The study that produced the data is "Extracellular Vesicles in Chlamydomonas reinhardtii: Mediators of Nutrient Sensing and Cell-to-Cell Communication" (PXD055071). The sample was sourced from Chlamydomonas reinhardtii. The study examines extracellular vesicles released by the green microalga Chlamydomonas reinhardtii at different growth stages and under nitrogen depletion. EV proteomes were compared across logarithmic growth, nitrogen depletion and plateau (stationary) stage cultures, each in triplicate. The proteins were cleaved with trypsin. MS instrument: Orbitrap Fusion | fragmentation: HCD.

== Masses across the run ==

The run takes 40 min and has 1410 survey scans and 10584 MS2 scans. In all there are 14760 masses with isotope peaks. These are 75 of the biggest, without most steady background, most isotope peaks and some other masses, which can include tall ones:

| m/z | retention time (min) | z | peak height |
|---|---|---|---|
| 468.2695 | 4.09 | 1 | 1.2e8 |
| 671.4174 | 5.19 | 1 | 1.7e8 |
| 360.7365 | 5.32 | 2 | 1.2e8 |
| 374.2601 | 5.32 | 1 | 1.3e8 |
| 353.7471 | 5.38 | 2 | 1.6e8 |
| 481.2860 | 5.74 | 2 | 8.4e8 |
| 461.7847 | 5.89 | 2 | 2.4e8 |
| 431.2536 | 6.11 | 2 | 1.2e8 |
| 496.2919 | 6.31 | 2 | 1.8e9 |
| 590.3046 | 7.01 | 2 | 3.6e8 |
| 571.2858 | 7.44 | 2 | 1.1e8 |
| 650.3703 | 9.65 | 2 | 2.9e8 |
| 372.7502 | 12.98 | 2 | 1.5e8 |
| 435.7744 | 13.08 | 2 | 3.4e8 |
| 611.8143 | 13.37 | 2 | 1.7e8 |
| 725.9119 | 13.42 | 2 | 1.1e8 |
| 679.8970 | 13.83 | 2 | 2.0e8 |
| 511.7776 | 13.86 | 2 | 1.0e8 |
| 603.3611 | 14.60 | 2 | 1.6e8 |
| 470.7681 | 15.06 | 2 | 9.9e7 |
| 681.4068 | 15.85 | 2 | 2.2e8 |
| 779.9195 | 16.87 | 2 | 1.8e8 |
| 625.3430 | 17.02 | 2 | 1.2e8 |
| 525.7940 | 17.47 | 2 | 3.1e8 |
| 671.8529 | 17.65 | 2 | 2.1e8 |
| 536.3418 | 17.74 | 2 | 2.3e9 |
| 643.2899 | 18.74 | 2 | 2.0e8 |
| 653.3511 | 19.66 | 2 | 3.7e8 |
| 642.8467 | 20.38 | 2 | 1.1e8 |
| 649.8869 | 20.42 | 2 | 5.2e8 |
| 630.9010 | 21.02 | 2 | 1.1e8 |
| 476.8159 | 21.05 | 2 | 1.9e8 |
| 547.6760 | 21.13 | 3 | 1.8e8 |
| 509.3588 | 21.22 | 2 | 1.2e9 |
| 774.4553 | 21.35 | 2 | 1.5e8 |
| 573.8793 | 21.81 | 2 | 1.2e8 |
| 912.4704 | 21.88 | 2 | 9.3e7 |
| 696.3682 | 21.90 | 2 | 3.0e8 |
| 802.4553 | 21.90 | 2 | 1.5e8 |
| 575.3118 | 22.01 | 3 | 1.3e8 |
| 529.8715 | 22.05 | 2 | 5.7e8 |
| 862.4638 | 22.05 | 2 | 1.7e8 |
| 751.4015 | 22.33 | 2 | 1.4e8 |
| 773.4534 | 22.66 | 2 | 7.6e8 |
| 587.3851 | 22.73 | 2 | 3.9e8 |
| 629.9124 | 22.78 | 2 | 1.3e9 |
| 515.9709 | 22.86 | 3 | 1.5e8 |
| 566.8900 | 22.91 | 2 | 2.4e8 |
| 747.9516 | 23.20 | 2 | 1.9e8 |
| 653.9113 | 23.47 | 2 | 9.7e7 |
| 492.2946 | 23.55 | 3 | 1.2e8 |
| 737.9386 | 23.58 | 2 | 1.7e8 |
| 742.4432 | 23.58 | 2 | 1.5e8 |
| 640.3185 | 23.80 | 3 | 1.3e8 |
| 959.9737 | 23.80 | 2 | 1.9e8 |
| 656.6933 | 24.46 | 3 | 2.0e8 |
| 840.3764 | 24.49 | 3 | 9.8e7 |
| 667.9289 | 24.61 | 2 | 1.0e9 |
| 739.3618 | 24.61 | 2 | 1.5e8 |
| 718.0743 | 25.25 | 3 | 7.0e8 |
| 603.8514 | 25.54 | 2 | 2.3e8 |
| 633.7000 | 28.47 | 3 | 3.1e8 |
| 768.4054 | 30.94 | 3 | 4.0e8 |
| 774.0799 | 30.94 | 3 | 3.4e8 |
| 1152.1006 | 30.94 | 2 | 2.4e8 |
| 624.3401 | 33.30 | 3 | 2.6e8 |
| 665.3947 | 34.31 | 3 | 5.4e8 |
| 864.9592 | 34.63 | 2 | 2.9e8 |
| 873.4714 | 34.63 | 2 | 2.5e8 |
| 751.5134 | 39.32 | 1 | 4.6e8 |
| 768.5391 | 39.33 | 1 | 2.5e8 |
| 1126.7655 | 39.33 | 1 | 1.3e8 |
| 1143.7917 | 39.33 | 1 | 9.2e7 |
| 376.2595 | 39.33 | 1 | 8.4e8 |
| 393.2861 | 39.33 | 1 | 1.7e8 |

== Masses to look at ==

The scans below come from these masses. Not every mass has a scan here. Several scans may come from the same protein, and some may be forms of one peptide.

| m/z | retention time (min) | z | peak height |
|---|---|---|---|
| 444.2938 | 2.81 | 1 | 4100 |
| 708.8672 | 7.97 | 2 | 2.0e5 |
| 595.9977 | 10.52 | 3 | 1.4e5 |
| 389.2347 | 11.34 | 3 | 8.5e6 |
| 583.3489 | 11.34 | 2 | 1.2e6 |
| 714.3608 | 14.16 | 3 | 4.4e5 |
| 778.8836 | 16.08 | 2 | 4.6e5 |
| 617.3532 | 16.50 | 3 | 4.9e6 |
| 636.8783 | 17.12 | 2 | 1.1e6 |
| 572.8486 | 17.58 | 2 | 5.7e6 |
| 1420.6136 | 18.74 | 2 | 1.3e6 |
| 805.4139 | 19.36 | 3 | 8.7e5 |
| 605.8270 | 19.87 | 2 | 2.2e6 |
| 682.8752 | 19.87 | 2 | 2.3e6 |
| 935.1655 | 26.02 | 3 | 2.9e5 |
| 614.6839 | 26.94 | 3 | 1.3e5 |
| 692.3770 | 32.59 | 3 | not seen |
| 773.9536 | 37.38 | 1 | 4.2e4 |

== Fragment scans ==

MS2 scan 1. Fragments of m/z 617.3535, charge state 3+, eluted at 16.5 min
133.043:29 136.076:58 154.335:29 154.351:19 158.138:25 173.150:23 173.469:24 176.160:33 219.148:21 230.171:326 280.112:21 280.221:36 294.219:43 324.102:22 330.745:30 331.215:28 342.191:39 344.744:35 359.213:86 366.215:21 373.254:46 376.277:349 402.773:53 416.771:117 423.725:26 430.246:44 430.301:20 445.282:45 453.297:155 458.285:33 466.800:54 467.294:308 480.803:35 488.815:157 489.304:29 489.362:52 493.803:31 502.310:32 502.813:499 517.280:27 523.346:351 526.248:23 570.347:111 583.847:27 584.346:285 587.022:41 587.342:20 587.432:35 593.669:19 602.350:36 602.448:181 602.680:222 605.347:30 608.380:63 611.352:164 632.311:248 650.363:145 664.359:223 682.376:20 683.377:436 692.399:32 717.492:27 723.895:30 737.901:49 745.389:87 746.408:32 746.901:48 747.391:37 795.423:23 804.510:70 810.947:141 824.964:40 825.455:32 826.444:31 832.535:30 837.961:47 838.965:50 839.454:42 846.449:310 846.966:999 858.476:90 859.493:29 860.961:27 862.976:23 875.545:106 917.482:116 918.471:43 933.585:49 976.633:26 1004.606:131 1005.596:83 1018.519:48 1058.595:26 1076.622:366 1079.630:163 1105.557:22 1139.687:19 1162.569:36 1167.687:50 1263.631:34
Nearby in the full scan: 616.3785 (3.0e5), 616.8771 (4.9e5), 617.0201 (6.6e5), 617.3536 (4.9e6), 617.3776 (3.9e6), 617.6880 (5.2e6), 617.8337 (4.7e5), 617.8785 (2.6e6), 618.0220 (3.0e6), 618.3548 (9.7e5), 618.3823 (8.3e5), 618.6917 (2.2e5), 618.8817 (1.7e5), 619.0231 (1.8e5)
Ranking:
1) (+229.16)-K(+229.16)TGSTAYC(+57.02)FK(+229.16) | 0.99
Source protein: Pherophorin domain-containing protein (CHLRE_17g717850v5, A0A2K3CQ34)
Annotated peaks: 133.043 -> imm(C(cam)), 136.076 -> imm(Y), 230.171 -> intact tag, 294.219 -> b1++, 324.102 -> internal YC(+57.02), 342.191 -> y3++, 344.744 -> b2++, 373.254 -> b3++, 376.277 -> y1, 416.771 -> b4++, 423.725 -> y4++, 458.285 -> b5-H2O++, 467.294 -> b5++, 493.803 -> b6-H2O++, 502.813 -> b6++, 523.346 -> y2, 584.346 -> b7++, 587.432 -> b1, 611.352 -> p-H2O+++, 632.311 -> y9++, 664.359 -> b8++, 683.377 -> y3, 737.901 -> b9++, 832.535 -> b4, 846.449 -> y4, 917.482 -> y5, 933.585 -> b5, 1004.606 -> b6, 1018.519 -> y6, 1105.557 -> y7, 1139.687 -> a7, 1162.569 -> y8, 1167.687 -> b7, 1263.631 -> y9

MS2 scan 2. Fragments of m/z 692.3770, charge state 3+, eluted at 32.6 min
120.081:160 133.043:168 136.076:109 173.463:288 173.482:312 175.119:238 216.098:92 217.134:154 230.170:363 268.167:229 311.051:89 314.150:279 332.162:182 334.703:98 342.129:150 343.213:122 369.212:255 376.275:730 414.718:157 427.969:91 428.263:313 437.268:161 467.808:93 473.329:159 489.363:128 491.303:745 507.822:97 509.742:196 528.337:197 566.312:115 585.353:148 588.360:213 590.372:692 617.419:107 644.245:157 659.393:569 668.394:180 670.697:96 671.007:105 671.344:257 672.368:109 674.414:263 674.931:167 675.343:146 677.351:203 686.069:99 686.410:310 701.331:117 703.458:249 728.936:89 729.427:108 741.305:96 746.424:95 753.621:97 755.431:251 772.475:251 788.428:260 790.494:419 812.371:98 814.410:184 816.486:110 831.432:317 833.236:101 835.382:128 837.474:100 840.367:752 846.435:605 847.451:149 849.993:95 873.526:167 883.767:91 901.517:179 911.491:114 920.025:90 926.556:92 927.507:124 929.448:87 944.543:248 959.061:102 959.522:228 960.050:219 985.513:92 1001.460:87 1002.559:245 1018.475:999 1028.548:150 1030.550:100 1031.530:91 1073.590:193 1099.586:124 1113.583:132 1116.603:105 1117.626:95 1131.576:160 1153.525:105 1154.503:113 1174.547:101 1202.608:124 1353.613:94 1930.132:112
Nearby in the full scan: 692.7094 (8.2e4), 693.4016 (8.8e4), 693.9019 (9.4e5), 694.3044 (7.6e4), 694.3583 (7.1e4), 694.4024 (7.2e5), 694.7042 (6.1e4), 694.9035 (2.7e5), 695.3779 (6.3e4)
Ranking:
1) (+229.16)-STGLAITALPEDFAFHR | 0.99
Source protein: 2-oxoglutarate dehydrogenase, mitochondrial (CHLRE_12g537200v5, A0A2K3D581)
Annotated peaks: 120.081 -> imm(F), 175.119 -> y1, 230.170 -> intact tag, 509.742 -> y8++, 588.360 -> b4, 659.393 -> b5, 677.351 -> y5, 772.475 -> b6, 873.526 -> b7, 926.556 -> b8-H2O, 1001.460 -> y8-NH3, 1018.475 -> y8, 1202.608 -> y10

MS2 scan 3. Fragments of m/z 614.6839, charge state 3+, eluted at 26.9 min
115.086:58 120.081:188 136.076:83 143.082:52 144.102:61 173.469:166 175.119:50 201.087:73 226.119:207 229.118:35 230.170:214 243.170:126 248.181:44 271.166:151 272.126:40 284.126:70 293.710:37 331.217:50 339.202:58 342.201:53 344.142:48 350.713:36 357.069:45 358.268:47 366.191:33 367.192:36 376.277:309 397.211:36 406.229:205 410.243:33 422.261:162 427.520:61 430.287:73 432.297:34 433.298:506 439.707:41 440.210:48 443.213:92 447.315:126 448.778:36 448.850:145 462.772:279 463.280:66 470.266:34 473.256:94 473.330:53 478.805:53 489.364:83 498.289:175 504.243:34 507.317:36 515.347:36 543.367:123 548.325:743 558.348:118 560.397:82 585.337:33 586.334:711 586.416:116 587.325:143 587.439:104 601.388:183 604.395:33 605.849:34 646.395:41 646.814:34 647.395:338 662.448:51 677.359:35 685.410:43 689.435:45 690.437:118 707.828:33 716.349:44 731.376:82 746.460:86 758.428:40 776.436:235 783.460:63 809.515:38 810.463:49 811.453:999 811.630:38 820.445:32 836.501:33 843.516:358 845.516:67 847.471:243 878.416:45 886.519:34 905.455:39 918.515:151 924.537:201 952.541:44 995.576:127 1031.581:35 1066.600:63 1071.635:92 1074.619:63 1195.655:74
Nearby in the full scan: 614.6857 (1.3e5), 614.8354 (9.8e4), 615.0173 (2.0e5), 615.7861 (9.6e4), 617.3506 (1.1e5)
Ranking:
1) (+229.16)-ENIPQIAAEVDGK(+229.16) | 0.99
Source protein: Chromatin-remodelling complex ATPase ISWI2 (CHLRE_12g508150v5, Q4JLR9)
Annotated peaks: 115.086 -> internal AA-CO, 143.082 -> internal AA, 201.087 -> internal AE, 226.119 -> internal PQ, 229.118 -> internal EV, 230.170 -> intact tag, 272.126 -> internal AAE, 331.217 -> a1, 339.202 -> internal IPQ, 358.268 -> y1-H2O, 376.277 -> y1, 410.243 -> internal PQIA, 433.298 -> y2, 473.256 -> b2, 548.325 -> y3, 558.348 -> a3, 647.395 -> y4, 758.428 -> y5-H2O, 776.436 -> y5, 783.460 -> a5, 811.453 -> b5, 847.471 -> y6, 918.515 -> y7, 924.537 -> b6, 995.576 -> b7, 1195.655 -> b9

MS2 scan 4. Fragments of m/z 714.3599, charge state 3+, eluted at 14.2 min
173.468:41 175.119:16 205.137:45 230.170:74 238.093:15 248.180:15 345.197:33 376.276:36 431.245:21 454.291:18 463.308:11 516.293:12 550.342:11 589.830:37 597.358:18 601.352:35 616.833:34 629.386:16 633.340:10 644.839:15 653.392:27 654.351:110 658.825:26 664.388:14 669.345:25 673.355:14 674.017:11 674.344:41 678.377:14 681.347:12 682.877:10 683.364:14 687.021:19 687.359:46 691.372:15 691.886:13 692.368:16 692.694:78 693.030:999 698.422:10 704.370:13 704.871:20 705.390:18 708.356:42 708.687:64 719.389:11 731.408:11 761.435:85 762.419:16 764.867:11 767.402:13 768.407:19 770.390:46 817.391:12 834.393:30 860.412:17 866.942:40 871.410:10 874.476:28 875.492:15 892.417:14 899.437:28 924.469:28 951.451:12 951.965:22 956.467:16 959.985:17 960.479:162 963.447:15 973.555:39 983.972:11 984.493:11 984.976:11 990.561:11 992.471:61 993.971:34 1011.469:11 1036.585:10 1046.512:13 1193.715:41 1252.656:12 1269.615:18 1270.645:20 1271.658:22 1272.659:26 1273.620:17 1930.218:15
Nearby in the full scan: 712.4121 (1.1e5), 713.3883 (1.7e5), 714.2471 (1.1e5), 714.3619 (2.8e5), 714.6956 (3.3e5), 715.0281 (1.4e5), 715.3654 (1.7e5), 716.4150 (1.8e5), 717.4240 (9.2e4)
Ranking:
1) (+229.16)-DNM(+15.99)IDEFNRPNSSK(+229.16) | 0.99
Source protein: Chromatin-remodelling complex ATPase ISWI2 (CHLRE_12g508150v5, Q4JLR9)
Annotated peaks: 230.170 -> intact tag, 345.197 -> b1, 376.276 -> y1, 431.245 -> a2, 463.308 -> y2, 516.293 -> y7++, 550.342 -> y3, 589.830 -> y8++, 654.351 -> y9++, 664.388 -> y4, 693.030 -> p-CH4SO+++, 708.356 -> p-H2O+++, 708.687 -> p-NH3+++, 761.435 -> y5, 768.407 -> y11++, 770.390 -> b5-CH4SO, 834.393 -> b5, 899.437 -> b6-CH4SO, 963.447 -> b6

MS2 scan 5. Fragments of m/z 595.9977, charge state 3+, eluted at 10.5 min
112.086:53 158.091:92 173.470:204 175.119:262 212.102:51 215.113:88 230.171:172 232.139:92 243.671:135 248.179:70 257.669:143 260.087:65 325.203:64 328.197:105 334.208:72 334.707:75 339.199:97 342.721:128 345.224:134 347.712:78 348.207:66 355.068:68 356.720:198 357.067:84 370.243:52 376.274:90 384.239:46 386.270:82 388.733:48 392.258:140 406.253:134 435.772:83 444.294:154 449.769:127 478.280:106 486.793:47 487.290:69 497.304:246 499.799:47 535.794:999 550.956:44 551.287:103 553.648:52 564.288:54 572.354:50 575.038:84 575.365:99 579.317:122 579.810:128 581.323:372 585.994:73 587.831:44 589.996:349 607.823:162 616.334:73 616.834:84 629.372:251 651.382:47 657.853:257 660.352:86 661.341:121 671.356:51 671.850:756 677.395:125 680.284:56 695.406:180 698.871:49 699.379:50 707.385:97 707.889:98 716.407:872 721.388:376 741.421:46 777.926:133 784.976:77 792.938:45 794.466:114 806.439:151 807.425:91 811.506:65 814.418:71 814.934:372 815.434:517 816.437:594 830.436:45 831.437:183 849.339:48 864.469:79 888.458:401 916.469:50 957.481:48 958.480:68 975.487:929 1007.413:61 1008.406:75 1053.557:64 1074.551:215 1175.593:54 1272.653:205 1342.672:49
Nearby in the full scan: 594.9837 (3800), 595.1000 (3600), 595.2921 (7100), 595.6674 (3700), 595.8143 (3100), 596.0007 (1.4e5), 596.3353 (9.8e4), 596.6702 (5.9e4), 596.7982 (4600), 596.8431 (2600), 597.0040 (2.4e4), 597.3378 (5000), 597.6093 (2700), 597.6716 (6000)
Ranking:
1) (+229.16)-RQPTVSGDSGQVLGR | 0.99
Source protein: Clp R domain-containing protein (CHLRE_02g090850v5, A0A2K3E193)
Annotated peaks: 112.086 -> imm(R-NH3), 158.091 -> y1-NH3, 175.119 -> y1, 215.113 -> y2-NH3, 230.171 -> intact tag, 232.139 -> y2, 257.669 -> b2++, 260.087 -> internal SGD, 328.197 -> y3-NH3, 345.224 -> y3, 347.712 -> b4-H2O++, 348.207 -> b4-NH3++, 356.720 -> b4++, 386.270 -> b1, 406.253 -> b5++, 444.294 -> y4, 449.769 -> b6++, 478.280 -> b7++, 497.304 -> b2-NH3, 535.794 -> b8++, 572.354 -> y5, 579.317 -> b9++, 589.996 -> p-H2O+++, 607.823 -> b10++, 629.372 -> y6, 671.850 -> b11++, 695.406 -> b4-NH3, 699.379 -> y7-NH3, 716.407 -> y7, 721.388 -> b12++, 777.926 -> b13++, 794.466 -> b5-NH3, 806.439 -> b14++, 811.506 -> b5, 814.418 -> y8-NH3, 831.437 -> y8, 888.458 -> y9, 957.481 -> y10-H2O, 975.487 -> y10, 1053.557 -> b8-NH3, 1074.551 -> y11, 1175.593 -> y12, 1272.653 -> y13

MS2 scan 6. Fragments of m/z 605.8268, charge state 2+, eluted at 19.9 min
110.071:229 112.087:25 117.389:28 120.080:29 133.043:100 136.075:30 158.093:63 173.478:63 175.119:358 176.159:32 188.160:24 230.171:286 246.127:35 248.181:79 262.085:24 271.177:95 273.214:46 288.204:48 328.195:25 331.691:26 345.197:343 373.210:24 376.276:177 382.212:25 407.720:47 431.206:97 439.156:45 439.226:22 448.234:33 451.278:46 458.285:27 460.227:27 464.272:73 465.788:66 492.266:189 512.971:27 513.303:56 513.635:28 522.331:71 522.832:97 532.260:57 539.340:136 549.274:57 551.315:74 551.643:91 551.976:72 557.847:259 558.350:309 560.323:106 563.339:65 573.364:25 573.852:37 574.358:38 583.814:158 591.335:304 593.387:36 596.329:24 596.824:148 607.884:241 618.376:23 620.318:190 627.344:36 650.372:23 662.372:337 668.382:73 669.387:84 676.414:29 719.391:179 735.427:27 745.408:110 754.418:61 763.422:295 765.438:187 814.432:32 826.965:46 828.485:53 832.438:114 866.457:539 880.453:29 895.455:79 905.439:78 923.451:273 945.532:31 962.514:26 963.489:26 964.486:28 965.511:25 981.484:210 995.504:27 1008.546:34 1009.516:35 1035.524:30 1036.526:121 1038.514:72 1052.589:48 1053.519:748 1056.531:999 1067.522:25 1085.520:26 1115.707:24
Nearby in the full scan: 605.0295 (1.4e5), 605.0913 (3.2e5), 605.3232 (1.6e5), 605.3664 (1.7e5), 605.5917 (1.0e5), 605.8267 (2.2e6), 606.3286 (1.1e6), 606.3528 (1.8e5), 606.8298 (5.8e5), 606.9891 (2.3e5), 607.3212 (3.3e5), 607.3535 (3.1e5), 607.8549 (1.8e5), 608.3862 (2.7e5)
Ranking:
1) (+229.16)-DFVATC(+57.02)LR | 0.99
Source protein: non-specific serine/threonine protein kinase (CHLRE_12g544400v5, A0A2K3D6M8)
Annotated peaks: 112.087 -> imm(R-NH3), 120.080 -> imm(F), 133.043 -> imm(C(cam)), 158.093 -> y1-NH3, 175.119 -> y1, 230.171 -> intact tag, 271.177 -> y2-NH3, 288.204 -> y2, 345.197 -> b1, 431.206 -> y3-NH3, 448.234 -> y3, 464.272 -> a2, 492.266 -> b2, 532.260 -> y4-NH3, 563.339 -> a3, 591.335 -> b3, 596.824 -> p-H2O++, 620.318 -> y5, 662.372 -> b4, 719.391 -> y6, 735.427 -> a5, 745.408 -> b5-H2O, 763.422 -> b5, 866.457 -> y7, 895.455 -> a6, 905.439 -> b6-H2O, 923.451 -> b6, 1008.546 -> a7, 1036.526 -> b7

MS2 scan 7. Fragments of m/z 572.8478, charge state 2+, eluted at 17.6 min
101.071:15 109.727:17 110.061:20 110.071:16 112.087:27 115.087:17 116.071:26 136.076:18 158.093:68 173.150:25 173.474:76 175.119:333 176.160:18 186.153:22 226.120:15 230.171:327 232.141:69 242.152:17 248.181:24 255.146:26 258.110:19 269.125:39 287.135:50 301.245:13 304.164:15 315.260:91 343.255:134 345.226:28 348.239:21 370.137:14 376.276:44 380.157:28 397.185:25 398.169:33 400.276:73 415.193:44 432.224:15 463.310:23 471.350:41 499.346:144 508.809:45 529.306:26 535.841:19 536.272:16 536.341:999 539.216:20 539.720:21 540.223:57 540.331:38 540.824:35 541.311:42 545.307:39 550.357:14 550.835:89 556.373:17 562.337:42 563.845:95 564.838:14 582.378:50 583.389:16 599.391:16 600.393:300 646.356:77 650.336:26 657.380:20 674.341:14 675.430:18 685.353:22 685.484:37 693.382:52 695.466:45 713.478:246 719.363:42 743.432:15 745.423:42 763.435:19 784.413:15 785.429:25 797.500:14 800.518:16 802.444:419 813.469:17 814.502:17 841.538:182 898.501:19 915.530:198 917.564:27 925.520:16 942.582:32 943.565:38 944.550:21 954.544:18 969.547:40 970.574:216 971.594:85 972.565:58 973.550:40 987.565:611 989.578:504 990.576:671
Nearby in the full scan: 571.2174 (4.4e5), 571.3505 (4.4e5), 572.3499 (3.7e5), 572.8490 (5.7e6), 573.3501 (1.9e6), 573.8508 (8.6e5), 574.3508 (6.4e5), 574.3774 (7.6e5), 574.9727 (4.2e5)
Ranking:
1) (+229.16)-LGVTLQER | 0.99
Source protein: arginine--tRNA ligase (CHLRE_03g143887v5, A0A2K3DV46)
Annotated peaks: 101.071 -> imm(Q), 112.087 -> imm(R-NH3), 158.093 -> y1-NH3, 175.119 -> y1, 230.171 -> intact tag, 287.135 -> y2-NH3, 304.164 -> y2, 315.260 -> a1, 343.255 -> b1, 400.276 -> b2, 415.193 -> y3-NH3, 432.224 -> y3, 471.350 -> a3, 499.346 -> b3, 545.307 -> y4, 563.845 -> p-H2O++, 582.378 -> b4-H2O, 600.393 -> b4, 646.356 -> y5, 685.484 -> a5, 695.466 -> b5-H2O, 713.478 -> b5, 745.423 -> y6, 785.429 -> y7-NH3, 802.444 -> y7, 841.538 -> b6, 942.582 -> a7, 970.574 -> b7

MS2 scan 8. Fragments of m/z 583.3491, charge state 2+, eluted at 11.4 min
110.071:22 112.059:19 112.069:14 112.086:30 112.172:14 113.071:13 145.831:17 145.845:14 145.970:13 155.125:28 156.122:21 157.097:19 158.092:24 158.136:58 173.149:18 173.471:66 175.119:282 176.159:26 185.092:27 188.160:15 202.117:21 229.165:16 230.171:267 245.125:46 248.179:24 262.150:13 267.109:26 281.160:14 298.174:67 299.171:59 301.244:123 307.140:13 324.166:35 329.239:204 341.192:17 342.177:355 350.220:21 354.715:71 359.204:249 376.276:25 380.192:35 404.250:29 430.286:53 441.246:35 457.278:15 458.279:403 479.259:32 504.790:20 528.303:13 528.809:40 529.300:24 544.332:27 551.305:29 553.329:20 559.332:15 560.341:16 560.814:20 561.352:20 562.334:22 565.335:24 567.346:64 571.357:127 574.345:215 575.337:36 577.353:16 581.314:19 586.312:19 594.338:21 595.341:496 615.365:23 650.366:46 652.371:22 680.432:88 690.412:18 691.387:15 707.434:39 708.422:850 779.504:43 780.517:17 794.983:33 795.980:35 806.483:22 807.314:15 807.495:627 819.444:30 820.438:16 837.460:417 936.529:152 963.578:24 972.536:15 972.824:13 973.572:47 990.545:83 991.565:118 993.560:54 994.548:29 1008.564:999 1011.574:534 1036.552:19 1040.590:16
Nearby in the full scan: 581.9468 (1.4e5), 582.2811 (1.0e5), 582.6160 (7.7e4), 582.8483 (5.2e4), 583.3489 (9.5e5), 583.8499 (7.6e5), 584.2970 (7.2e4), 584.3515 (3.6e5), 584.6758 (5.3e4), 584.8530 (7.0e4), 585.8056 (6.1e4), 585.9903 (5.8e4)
Ranking:
1) (+229.16)-VEHIVPSR | 0.99
Source protein: Ribosomal protein L21 (CHLRE_06g278135v5, A0A2K3DNY1)
Annotated peaks: 110.071 -> imm(H), 112.086 -> imm(R-NH3), 157.097 -> internal PS-CO, 158.092 -> y1-NH3, 175.119 -> y1, 185.092 -> internal PS, 230.171 -> intact tag, 245.125 -> y2-NH3, 262.150 -> y2, 267.109 -> internal EH, 301.244 -> a1, 329.239 -> b1, 341.192 -> y3-H2O, 342.177 -> y3-NH3, 350.220 -> internal HIV, 354.715 -> b4++, 359.204 -> y3, 380.192 -> internal EHI, 404.250 -> b5++, 430.286 -> a2, 441.246 -> y4-NH3, 458.279 -> b2, 479.259 -> internal EHIV, 567.346 -> a3, 571.357 -> y5, 574.345 -> p-H2O++, 595.341 -> b3, 680.432 -> a4, 690.412 -> b4-H2O, 691.387 -> y6-NH3, 708.422 -> b4, 807.495 -> b5, 819.444 -> y7-H2O, 820.438 -> y7-NH3, 837.460 -> y7, 973.572 -> b7-H2O

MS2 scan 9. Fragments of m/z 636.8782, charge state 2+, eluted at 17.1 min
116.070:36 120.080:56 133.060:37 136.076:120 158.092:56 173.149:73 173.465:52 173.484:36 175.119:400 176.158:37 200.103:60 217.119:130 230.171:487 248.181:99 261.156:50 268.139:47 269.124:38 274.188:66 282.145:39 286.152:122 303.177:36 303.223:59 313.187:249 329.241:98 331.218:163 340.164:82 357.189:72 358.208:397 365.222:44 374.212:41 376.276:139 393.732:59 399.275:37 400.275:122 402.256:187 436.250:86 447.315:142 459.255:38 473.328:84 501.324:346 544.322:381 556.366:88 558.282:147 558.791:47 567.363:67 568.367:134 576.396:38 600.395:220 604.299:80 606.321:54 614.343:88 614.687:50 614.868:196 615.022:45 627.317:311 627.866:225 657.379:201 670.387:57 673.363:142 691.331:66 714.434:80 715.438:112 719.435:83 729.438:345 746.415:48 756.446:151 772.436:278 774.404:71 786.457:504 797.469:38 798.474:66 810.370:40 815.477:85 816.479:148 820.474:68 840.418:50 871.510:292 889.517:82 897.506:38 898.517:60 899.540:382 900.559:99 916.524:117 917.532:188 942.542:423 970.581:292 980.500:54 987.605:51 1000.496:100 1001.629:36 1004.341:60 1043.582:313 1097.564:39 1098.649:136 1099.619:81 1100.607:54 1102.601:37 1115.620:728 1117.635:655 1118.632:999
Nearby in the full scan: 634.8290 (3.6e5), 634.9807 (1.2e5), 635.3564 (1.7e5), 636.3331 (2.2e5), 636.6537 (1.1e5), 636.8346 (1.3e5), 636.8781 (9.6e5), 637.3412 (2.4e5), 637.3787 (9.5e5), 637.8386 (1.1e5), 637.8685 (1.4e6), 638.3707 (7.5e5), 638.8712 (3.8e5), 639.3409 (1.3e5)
Ranking:
1) (+229.16)-TAVVEGLAQR | 0.99
Source protein: Clp R domain-containing protein (CHLRE_02g090850v5, A0A2K3E193)
Annotated peaks: 158.092 -> y1-NH3, 175.119 -> y1, 230.171 -> intact tag, 286.152 -> y2-NH3, 303.177 -> y2, 303.223 -> a1, 313.187 -> internal LAQ, 331.218 -> b1, 357.189 -> y3-NH3, 374.212 -> y3, 402.256 -> b2, 436.250 -> y8++, 473.328 -> a3, 501.324 -> b3, 544.322 -> y5, 600.395 -> b4, 627.866 -> p-H2O++, 673.363 -> y6, 729.438 -> b5, 772.436 -> y7, 786.457 -> b6, 871.510 -> y8, 899.540 -> b7, 942.542 -> y9, 970.581 -> b8, 1098.649 -> b9

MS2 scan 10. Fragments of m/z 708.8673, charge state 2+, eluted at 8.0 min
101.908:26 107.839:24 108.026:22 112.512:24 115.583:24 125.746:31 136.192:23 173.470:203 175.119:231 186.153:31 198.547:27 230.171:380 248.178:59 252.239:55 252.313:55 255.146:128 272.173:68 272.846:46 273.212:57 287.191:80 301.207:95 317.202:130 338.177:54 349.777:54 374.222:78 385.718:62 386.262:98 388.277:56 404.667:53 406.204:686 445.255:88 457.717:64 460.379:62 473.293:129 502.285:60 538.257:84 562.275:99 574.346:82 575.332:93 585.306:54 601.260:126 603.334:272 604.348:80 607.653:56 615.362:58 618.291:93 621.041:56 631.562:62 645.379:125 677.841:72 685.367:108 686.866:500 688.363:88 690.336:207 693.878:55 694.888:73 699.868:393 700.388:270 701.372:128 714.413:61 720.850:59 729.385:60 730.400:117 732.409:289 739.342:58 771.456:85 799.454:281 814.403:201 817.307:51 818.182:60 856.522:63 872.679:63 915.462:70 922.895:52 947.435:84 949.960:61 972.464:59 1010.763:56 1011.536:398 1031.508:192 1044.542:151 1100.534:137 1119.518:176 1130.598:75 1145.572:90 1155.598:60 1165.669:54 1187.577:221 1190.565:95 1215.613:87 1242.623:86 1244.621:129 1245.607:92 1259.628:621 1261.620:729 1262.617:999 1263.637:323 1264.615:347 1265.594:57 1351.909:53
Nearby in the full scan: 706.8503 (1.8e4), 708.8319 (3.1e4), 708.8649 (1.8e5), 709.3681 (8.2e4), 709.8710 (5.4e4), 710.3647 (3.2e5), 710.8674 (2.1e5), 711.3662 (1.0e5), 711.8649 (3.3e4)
Ranking:
1) (+229.16)-SGAGTPVPDSGSR | 0.99
Source protein: Uncharacterized protein (CHLRE_06g289000v5, A0A2K3DQ51)
Annotated peaks: 175.119 -> y1, 230.171 -> intact tag, 317.202 -> b1, 374.222 -> b2, 406.204 -> y4, 445.255 -> b3, 502.285 -> b4, 601.260 -> y6-NH3, 603.334 -> b5, 618.291 -> y6, 699.868 -> p-H2O++, 700.388 -> b6, 771.456 -> a7, 799.454 -> b7, 814.403 -> y8, 915.462 -> y9, 972.464 -> y10, 1011.536 -> b9, 1100.534 -> y12, 1155.598 -> b11, 1242.623 -> b12

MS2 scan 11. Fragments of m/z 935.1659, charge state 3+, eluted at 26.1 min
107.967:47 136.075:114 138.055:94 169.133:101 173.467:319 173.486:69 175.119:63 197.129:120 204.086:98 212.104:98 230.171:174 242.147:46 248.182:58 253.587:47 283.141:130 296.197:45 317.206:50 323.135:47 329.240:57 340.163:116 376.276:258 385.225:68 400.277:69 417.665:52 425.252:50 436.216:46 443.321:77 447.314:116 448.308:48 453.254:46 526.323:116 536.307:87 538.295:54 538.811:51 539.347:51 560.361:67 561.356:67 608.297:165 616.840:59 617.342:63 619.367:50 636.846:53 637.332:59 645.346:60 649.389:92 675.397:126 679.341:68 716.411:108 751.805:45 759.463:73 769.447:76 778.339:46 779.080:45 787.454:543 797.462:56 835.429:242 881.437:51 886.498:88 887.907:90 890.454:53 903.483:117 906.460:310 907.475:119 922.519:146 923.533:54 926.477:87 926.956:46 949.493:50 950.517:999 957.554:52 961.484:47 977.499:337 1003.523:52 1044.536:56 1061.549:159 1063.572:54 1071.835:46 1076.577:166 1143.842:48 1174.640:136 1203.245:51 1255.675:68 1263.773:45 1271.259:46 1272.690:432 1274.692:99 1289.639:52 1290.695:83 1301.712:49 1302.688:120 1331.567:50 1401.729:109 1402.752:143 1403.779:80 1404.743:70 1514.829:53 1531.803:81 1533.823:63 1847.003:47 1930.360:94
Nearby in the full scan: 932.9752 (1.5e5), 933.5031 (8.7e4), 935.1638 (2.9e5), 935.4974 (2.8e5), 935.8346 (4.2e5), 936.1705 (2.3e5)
Ranking:
1) (+229.16)-SALNTAYPNAGIEPVVAAC(+57.02)NNAK(+229.16) | 0.99
Source protein: arginine--tRNA ligase (CHLRE_03g143887v5, A0A2K3DV46)
Annotated peaks: 136.075 -> imm(Y), 169.133 -> internal PV-CO, 197.129 -> internal PV, 212.104 -> internal PN, 230.171 -> intact tag, 283.141 -> internal PNA, 296.197 -> internal PVV, 317.206 -> b1, 340.163 -> internal PNAG, 376.276 -> y1, 447.314 -> y2, 561.356 -> y3, 636.846 -> y10++, 675.397 -> y4, 716.411 -> b5, 769.447 -> b6-H2O, 787.454 -> b6, 835.429 -> y5, 906.460 -> y6, 922.519 -> a7, 950.517 -> b7, 977.499 -> y7, 1044.536 -> y18++, 1076.577 -> y8, 1255.675 -> y10-NH3, 1272.690 -> y10, 1401.729 -> y11, 1402.752 -> b12, 1514.829 -> y12, 1531.803 -> b13

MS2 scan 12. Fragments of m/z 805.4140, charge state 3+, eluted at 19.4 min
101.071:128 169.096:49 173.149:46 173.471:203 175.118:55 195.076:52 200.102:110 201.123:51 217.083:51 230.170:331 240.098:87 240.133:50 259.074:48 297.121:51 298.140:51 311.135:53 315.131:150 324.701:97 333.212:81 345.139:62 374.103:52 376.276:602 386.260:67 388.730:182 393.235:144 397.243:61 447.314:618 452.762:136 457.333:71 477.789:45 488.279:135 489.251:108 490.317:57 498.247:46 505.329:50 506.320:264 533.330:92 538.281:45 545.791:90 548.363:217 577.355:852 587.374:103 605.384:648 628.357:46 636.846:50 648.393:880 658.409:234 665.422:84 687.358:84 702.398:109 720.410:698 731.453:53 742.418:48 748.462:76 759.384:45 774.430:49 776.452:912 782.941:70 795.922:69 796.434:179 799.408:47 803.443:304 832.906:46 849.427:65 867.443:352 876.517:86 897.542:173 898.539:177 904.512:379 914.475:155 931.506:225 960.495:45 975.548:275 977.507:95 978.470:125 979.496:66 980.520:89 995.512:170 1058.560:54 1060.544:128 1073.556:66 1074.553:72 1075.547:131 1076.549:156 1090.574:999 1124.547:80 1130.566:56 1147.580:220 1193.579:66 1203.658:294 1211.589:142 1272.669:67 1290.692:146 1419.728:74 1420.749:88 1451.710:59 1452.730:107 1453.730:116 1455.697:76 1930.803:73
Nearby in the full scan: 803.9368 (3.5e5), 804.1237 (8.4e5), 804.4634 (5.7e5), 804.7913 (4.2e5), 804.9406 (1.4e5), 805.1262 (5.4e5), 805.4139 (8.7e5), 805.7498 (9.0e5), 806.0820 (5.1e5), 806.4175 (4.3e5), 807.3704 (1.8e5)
Ranking:
1) (+229.16)-YLAAQQADLSEQM(+15.99)DGTAK(+229.16) | 0.99
Source protein: Ammonium transporter (Q8LRM4)
Annotated peaks: 101.071 -> imm(Q), 200.102 -> internal AQ, 201.123 -> internal LS, 217.083 -> internal SE, 230.170 -> intact tag, 315.131 -> internal QAD, 345.139 -> internal SEQ, 376.276 -> y1, 393.235 -> b1, 447.314 -> y2, 489.251 -> y7-H2O++, 506.320 -> b2, 548.363 -> y3, 577.355 -> b3, 587.374 -> y4-H2O, 605.384 -> y4, 648.393 -> b4, 702.398 -> y5-H2O, 720.410 -> y5, 748.462 -> a5, 776.452 -> b5, 799.408 -> p-H2O+++, 803.443 -> y6-CH4SO, 867.443 -> y6, 876.517 -> a6, 904.512 -> b6, 931.506 -> y7-CH4SO, 975.548 -> b7, 978.470 -> y7-NH3, 995.512 -> y7, 1060.544 -> y8-CH4SO, 1073.556 -> b8-NH3, 1074.553 -> b8-NH3 isotope, 1090.574 -> b8, 1124.547 -> y8, 1147.580 -> y9-CH4SO, 1193.579 -> y9-H2O, 1203.658 -> b9, 1211.589 -> y9, 1290.692 -> b10, 1419.728 -> b11

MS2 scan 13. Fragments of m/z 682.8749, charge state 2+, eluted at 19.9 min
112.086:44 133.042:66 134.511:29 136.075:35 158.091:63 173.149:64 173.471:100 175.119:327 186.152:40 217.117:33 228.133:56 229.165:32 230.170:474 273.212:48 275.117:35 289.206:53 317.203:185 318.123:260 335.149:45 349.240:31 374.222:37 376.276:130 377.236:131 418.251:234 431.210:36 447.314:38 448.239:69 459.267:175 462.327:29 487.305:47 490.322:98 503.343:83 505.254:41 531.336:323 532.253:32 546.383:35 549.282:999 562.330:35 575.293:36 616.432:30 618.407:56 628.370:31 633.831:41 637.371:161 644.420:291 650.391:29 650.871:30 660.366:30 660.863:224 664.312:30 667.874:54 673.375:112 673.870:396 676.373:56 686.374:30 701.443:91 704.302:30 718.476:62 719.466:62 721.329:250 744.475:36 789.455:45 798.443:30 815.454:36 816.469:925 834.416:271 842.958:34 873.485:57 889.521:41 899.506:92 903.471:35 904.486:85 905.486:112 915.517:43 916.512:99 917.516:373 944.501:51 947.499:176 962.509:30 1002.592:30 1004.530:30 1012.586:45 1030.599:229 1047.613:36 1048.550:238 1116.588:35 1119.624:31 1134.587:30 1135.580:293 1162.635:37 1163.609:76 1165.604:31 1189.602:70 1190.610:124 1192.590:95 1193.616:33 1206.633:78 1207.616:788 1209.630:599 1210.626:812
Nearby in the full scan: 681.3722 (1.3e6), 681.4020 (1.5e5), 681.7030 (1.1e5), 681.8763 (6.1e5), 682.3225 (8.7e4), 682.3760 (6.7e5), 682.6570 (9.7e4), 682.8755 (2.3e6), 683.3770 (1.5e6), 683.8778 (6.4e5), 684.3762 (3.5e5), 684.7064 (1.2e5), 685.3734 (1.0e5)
Ranking:
1) (+229.16)-STIIGDTLC(+57.02)R | 0.99
Source protein: arginine--tRNA ligase (CHLRE_03g143887v5, A0A2K3DV46)
Annotated peaks: 112.086 -> imm(R-NH3), 133.042 -> imm(C(cam)), 158.091 -> y1-NH3, 175.119 -> y1, 230.170 -> intact tag, 289.206 -> a1, 317.203 -> b1, 318.123 -> y2-NH3, 335.149 -> y2, 418.251 -> b2, 431.210 -> y3-NH3, 448.239 -> y3, 503.343 -> a3, 531.336 -> b3, 532.253 -> y4-NH3, 549.282 -> y4, 644.420 -> b4, 664.312 -> y5, 673.870 -> p-H2O++, 701.443 -> b5, 704.302 -> y6-NH3, 721.329 -> y6, 816.469 -> b6, 834.416 -> y7, 889.521 -> a7, 899.506 -> b7-H2O, 917.516 -> b7, 947.499 -> y8, 1012.586 -> b8-H2O, 1030.599 -> b8, 1048.550 -> y9

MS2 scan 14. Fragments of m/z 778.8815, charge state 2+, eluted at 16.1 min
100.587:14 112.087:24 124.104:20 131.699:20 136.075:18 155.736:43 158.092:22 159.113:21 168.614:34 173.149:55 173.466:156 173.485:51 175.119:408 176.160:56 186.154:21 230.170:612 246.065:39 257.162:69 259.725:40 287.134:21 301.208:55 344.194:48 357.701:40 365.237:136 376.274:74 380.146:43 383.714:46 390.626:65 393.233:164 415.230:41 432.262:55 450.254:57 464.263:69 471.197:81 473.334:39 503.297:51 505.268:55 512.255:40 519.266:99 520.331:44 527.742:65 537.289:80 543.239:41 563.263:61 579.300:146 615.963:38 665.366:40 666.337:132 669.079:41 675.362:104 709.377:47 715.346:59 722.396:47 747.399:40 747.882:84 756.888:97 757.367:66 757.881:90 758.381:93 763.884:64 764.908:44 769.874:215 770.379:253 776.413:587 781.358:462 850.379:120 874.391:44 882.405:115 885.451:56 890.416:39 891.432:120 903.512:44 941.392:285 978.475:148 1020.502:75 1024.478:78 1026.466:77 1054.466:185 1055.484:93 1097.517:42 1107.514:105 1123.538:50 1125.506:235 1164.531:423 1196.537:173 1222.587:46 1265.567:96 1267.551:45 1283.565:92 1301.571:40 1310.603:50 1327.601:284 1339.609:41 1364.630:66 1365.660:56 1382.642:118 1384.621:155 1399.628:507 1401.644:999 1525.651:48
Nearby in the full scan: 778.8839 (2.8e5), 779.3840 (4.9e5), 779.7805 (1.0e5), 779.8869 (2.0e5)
Ranking:
1) (+229.16)-YGSEDC(+57.02)LAASVR | 0.99
Source protein: Chitinase (CHLRE_05g245352v5, A0A2K3DSA5)
Annotated peaks: 112.087 -> imm(R-NH3), 136.075 -> imm(Y), 158.092 -> y1-NH3, 175.119 -> y1, 230.170 -> intact tag, 257.162 -> y2-NH3, 344.194 -> y3-NH3, 365.237 -> a1, 393.233 -> b1, 415.230 -> y4-NH3, 432.262 -> y4, 450.254 -> b2, 503.297 -> y5, 519.266 -> b3-H2O, 537.289 -> b3, 666.337 -> b4, 769.874 -> p-H2O++, 770.379 -> p-NH3++, 776.413 -> y7, 781.358 -> b5, 891.432 -> y8, 941.392 -> b6, 1054.466 -> b7, 1097.517 -> a8, 1107.514 -> y10, 1125.506 -> b8, 1164.531 -> y11, 1196.537 -> b9, 1265.567 -> b10-H2O, 1283.565 -> b10, 1364.630 -> b11-H2O, 1382.642 -> b11

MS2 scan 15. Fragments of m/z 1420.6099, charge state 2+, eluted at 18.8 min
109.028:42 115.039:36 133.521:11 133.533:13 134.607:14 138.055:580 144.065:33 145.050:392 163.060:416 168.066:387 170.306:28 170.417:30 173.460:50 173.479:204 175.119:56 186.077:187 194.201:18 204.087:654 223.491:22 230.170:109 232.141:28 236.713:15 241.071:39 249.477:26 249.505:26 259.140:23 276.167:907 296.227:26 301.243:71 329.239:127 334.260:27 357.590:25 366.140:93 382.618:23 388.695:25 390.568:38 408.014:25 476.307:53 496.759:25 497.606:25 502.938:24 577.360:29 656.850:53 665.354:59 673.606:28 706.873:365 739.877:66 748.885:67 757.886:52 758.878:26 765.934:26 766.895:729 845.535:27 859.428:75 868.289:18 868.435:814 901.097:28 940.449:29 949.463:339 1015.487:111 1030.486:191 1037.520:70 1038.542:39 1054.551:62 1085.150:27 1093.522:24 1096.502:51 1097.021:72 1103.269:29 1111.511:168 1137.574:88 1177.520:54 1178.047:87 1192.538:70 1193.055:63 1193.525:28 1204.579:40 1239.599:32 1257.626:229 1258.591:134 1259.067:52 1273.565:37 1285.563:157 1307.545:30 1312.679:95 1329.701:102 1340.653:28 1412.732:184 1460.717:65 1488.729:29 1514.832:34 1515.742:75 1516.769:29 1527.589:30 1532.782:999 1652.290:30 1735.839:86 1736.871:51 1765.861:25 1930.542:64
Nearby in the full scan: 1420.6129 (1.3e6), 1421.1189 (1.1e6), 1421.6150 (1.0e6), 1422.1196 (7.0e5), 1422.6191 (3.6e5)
Ranking: unassigned

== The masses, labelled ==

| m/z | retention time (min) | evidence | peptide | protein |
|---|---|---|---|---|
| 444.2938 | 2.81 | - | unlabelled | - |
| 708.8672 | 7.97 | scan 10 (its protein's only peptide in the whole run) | (+229.16)-SGAGTPVPDSGSR | Uncharacterized protein (A0A2K3DQ51) (rests on one peptide) |
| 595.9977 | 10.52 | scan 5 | (+229.16)-RQPTVSGDSGQVLGR | Clp R domain-containing protein (A0A2K3E193) |
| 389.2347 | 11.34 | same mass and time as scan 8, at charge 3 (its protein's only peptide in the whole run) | (+229.16)-VEHIVPSR | Ribosomal protein L21 (A0A2K3DNY1) (rests on one peptide) |
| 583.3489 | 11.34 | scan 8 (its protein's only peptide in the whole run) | (+229.16)-VEHIVPSR | Ribosomal protein L21 (A0A2K3DNY1) (rests on one peptide) |
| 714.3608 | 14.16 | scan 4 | (+229.16)-DNM(+15.99)IDEFNRPNSSK(+229.16) | Chromatin-remodelling complex ATPase ISWI2 (Q4JLR9) |
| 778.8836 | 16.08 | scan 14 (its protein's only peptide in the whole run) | (+229.16)-YGSEDC(+57.02)LAASVR | Chitinase (A0A2K3DSA5) (rests on one peptide) |
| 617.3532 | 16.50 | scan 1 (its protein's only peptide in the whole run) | (+229.16)-K(+229.16)TGSTAYC(+57.02)FK(+229.16) | Pherophorin domain-containing protein (A0A2K3CQ34) (rests on one peptide) |
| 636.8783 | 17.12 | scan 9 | (+229.16)-TAVVEGLAQR | Clp R domain-containing protein (A0A2K3E193) |
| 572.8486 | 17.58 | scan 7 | (+229.16)-LGVTLQER | arginine--tRNA ligase (A0A2K3DV46) |
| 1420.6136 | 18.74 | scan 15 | unlabelled | - |
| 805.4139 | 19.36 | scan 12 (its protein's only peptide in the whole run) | (+229.16)-YLAAQQADLSEQM(+15.99)DGTAK(+229.16) | Ammonium transporter (Q8LRM4) (rests on one peptide) |
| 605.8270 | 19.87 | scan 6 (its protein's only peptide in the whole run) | (+229.16)-DFVATC(+57.02)LR | non-specific serine/threonine protein kinase (A0A2K3D6M8) (rests on one peptide) |
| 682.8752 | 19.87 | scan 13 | (+229.16)-STIIGDTLC(+57.02)R | arginine--tRNA ligase (A0A2K3DV46) |
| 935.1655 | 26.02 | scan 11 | (+229.16)-SALNTAYPNAGIEPVVAAC(+57.02)NNAK(+229.16) | arginine--tRNA ligase (A0A2K3DV46) |
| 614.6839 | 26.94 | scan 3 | (+229.16)-ENIPQIAAEVDGK(+229.16) | Chromatin-remodelling complex ATPase ISWI2 (Q4JLR9) |
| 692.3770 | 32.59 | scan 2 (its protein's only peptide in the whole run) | (+229.16)-STGLAITALPEDFAFHR | 2-oxoglutarate dehydrogenase, mitochondrial (A0A2K3D581) (rests on one peptide) |
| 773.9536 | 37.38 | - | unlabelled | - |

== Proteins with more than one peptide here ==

- Scans 3 and 4: 2 peptides of Chromatin-remodelling complex ATPase ISWI2 (CHLRE_12g508150v5, Q4JLR9). These scans cover residues 534-547 and 867-879 of its 1086 residues.
- Scans 5 and 9: 2 peptides of Clp R domain-containing protein (CHLRE_02g090850v5, A0A2K3E193). These scans cover residues 168-182 and 310-319 of its 1012 residues.
- Scans 7, 11 and 13: 3 peptides of arginine--tRNA ligase (CHLRE_03g143887v5, A0A2K3DV46). These scans cover residues 20-42, 150-159 and 269-276 of its 595 residues.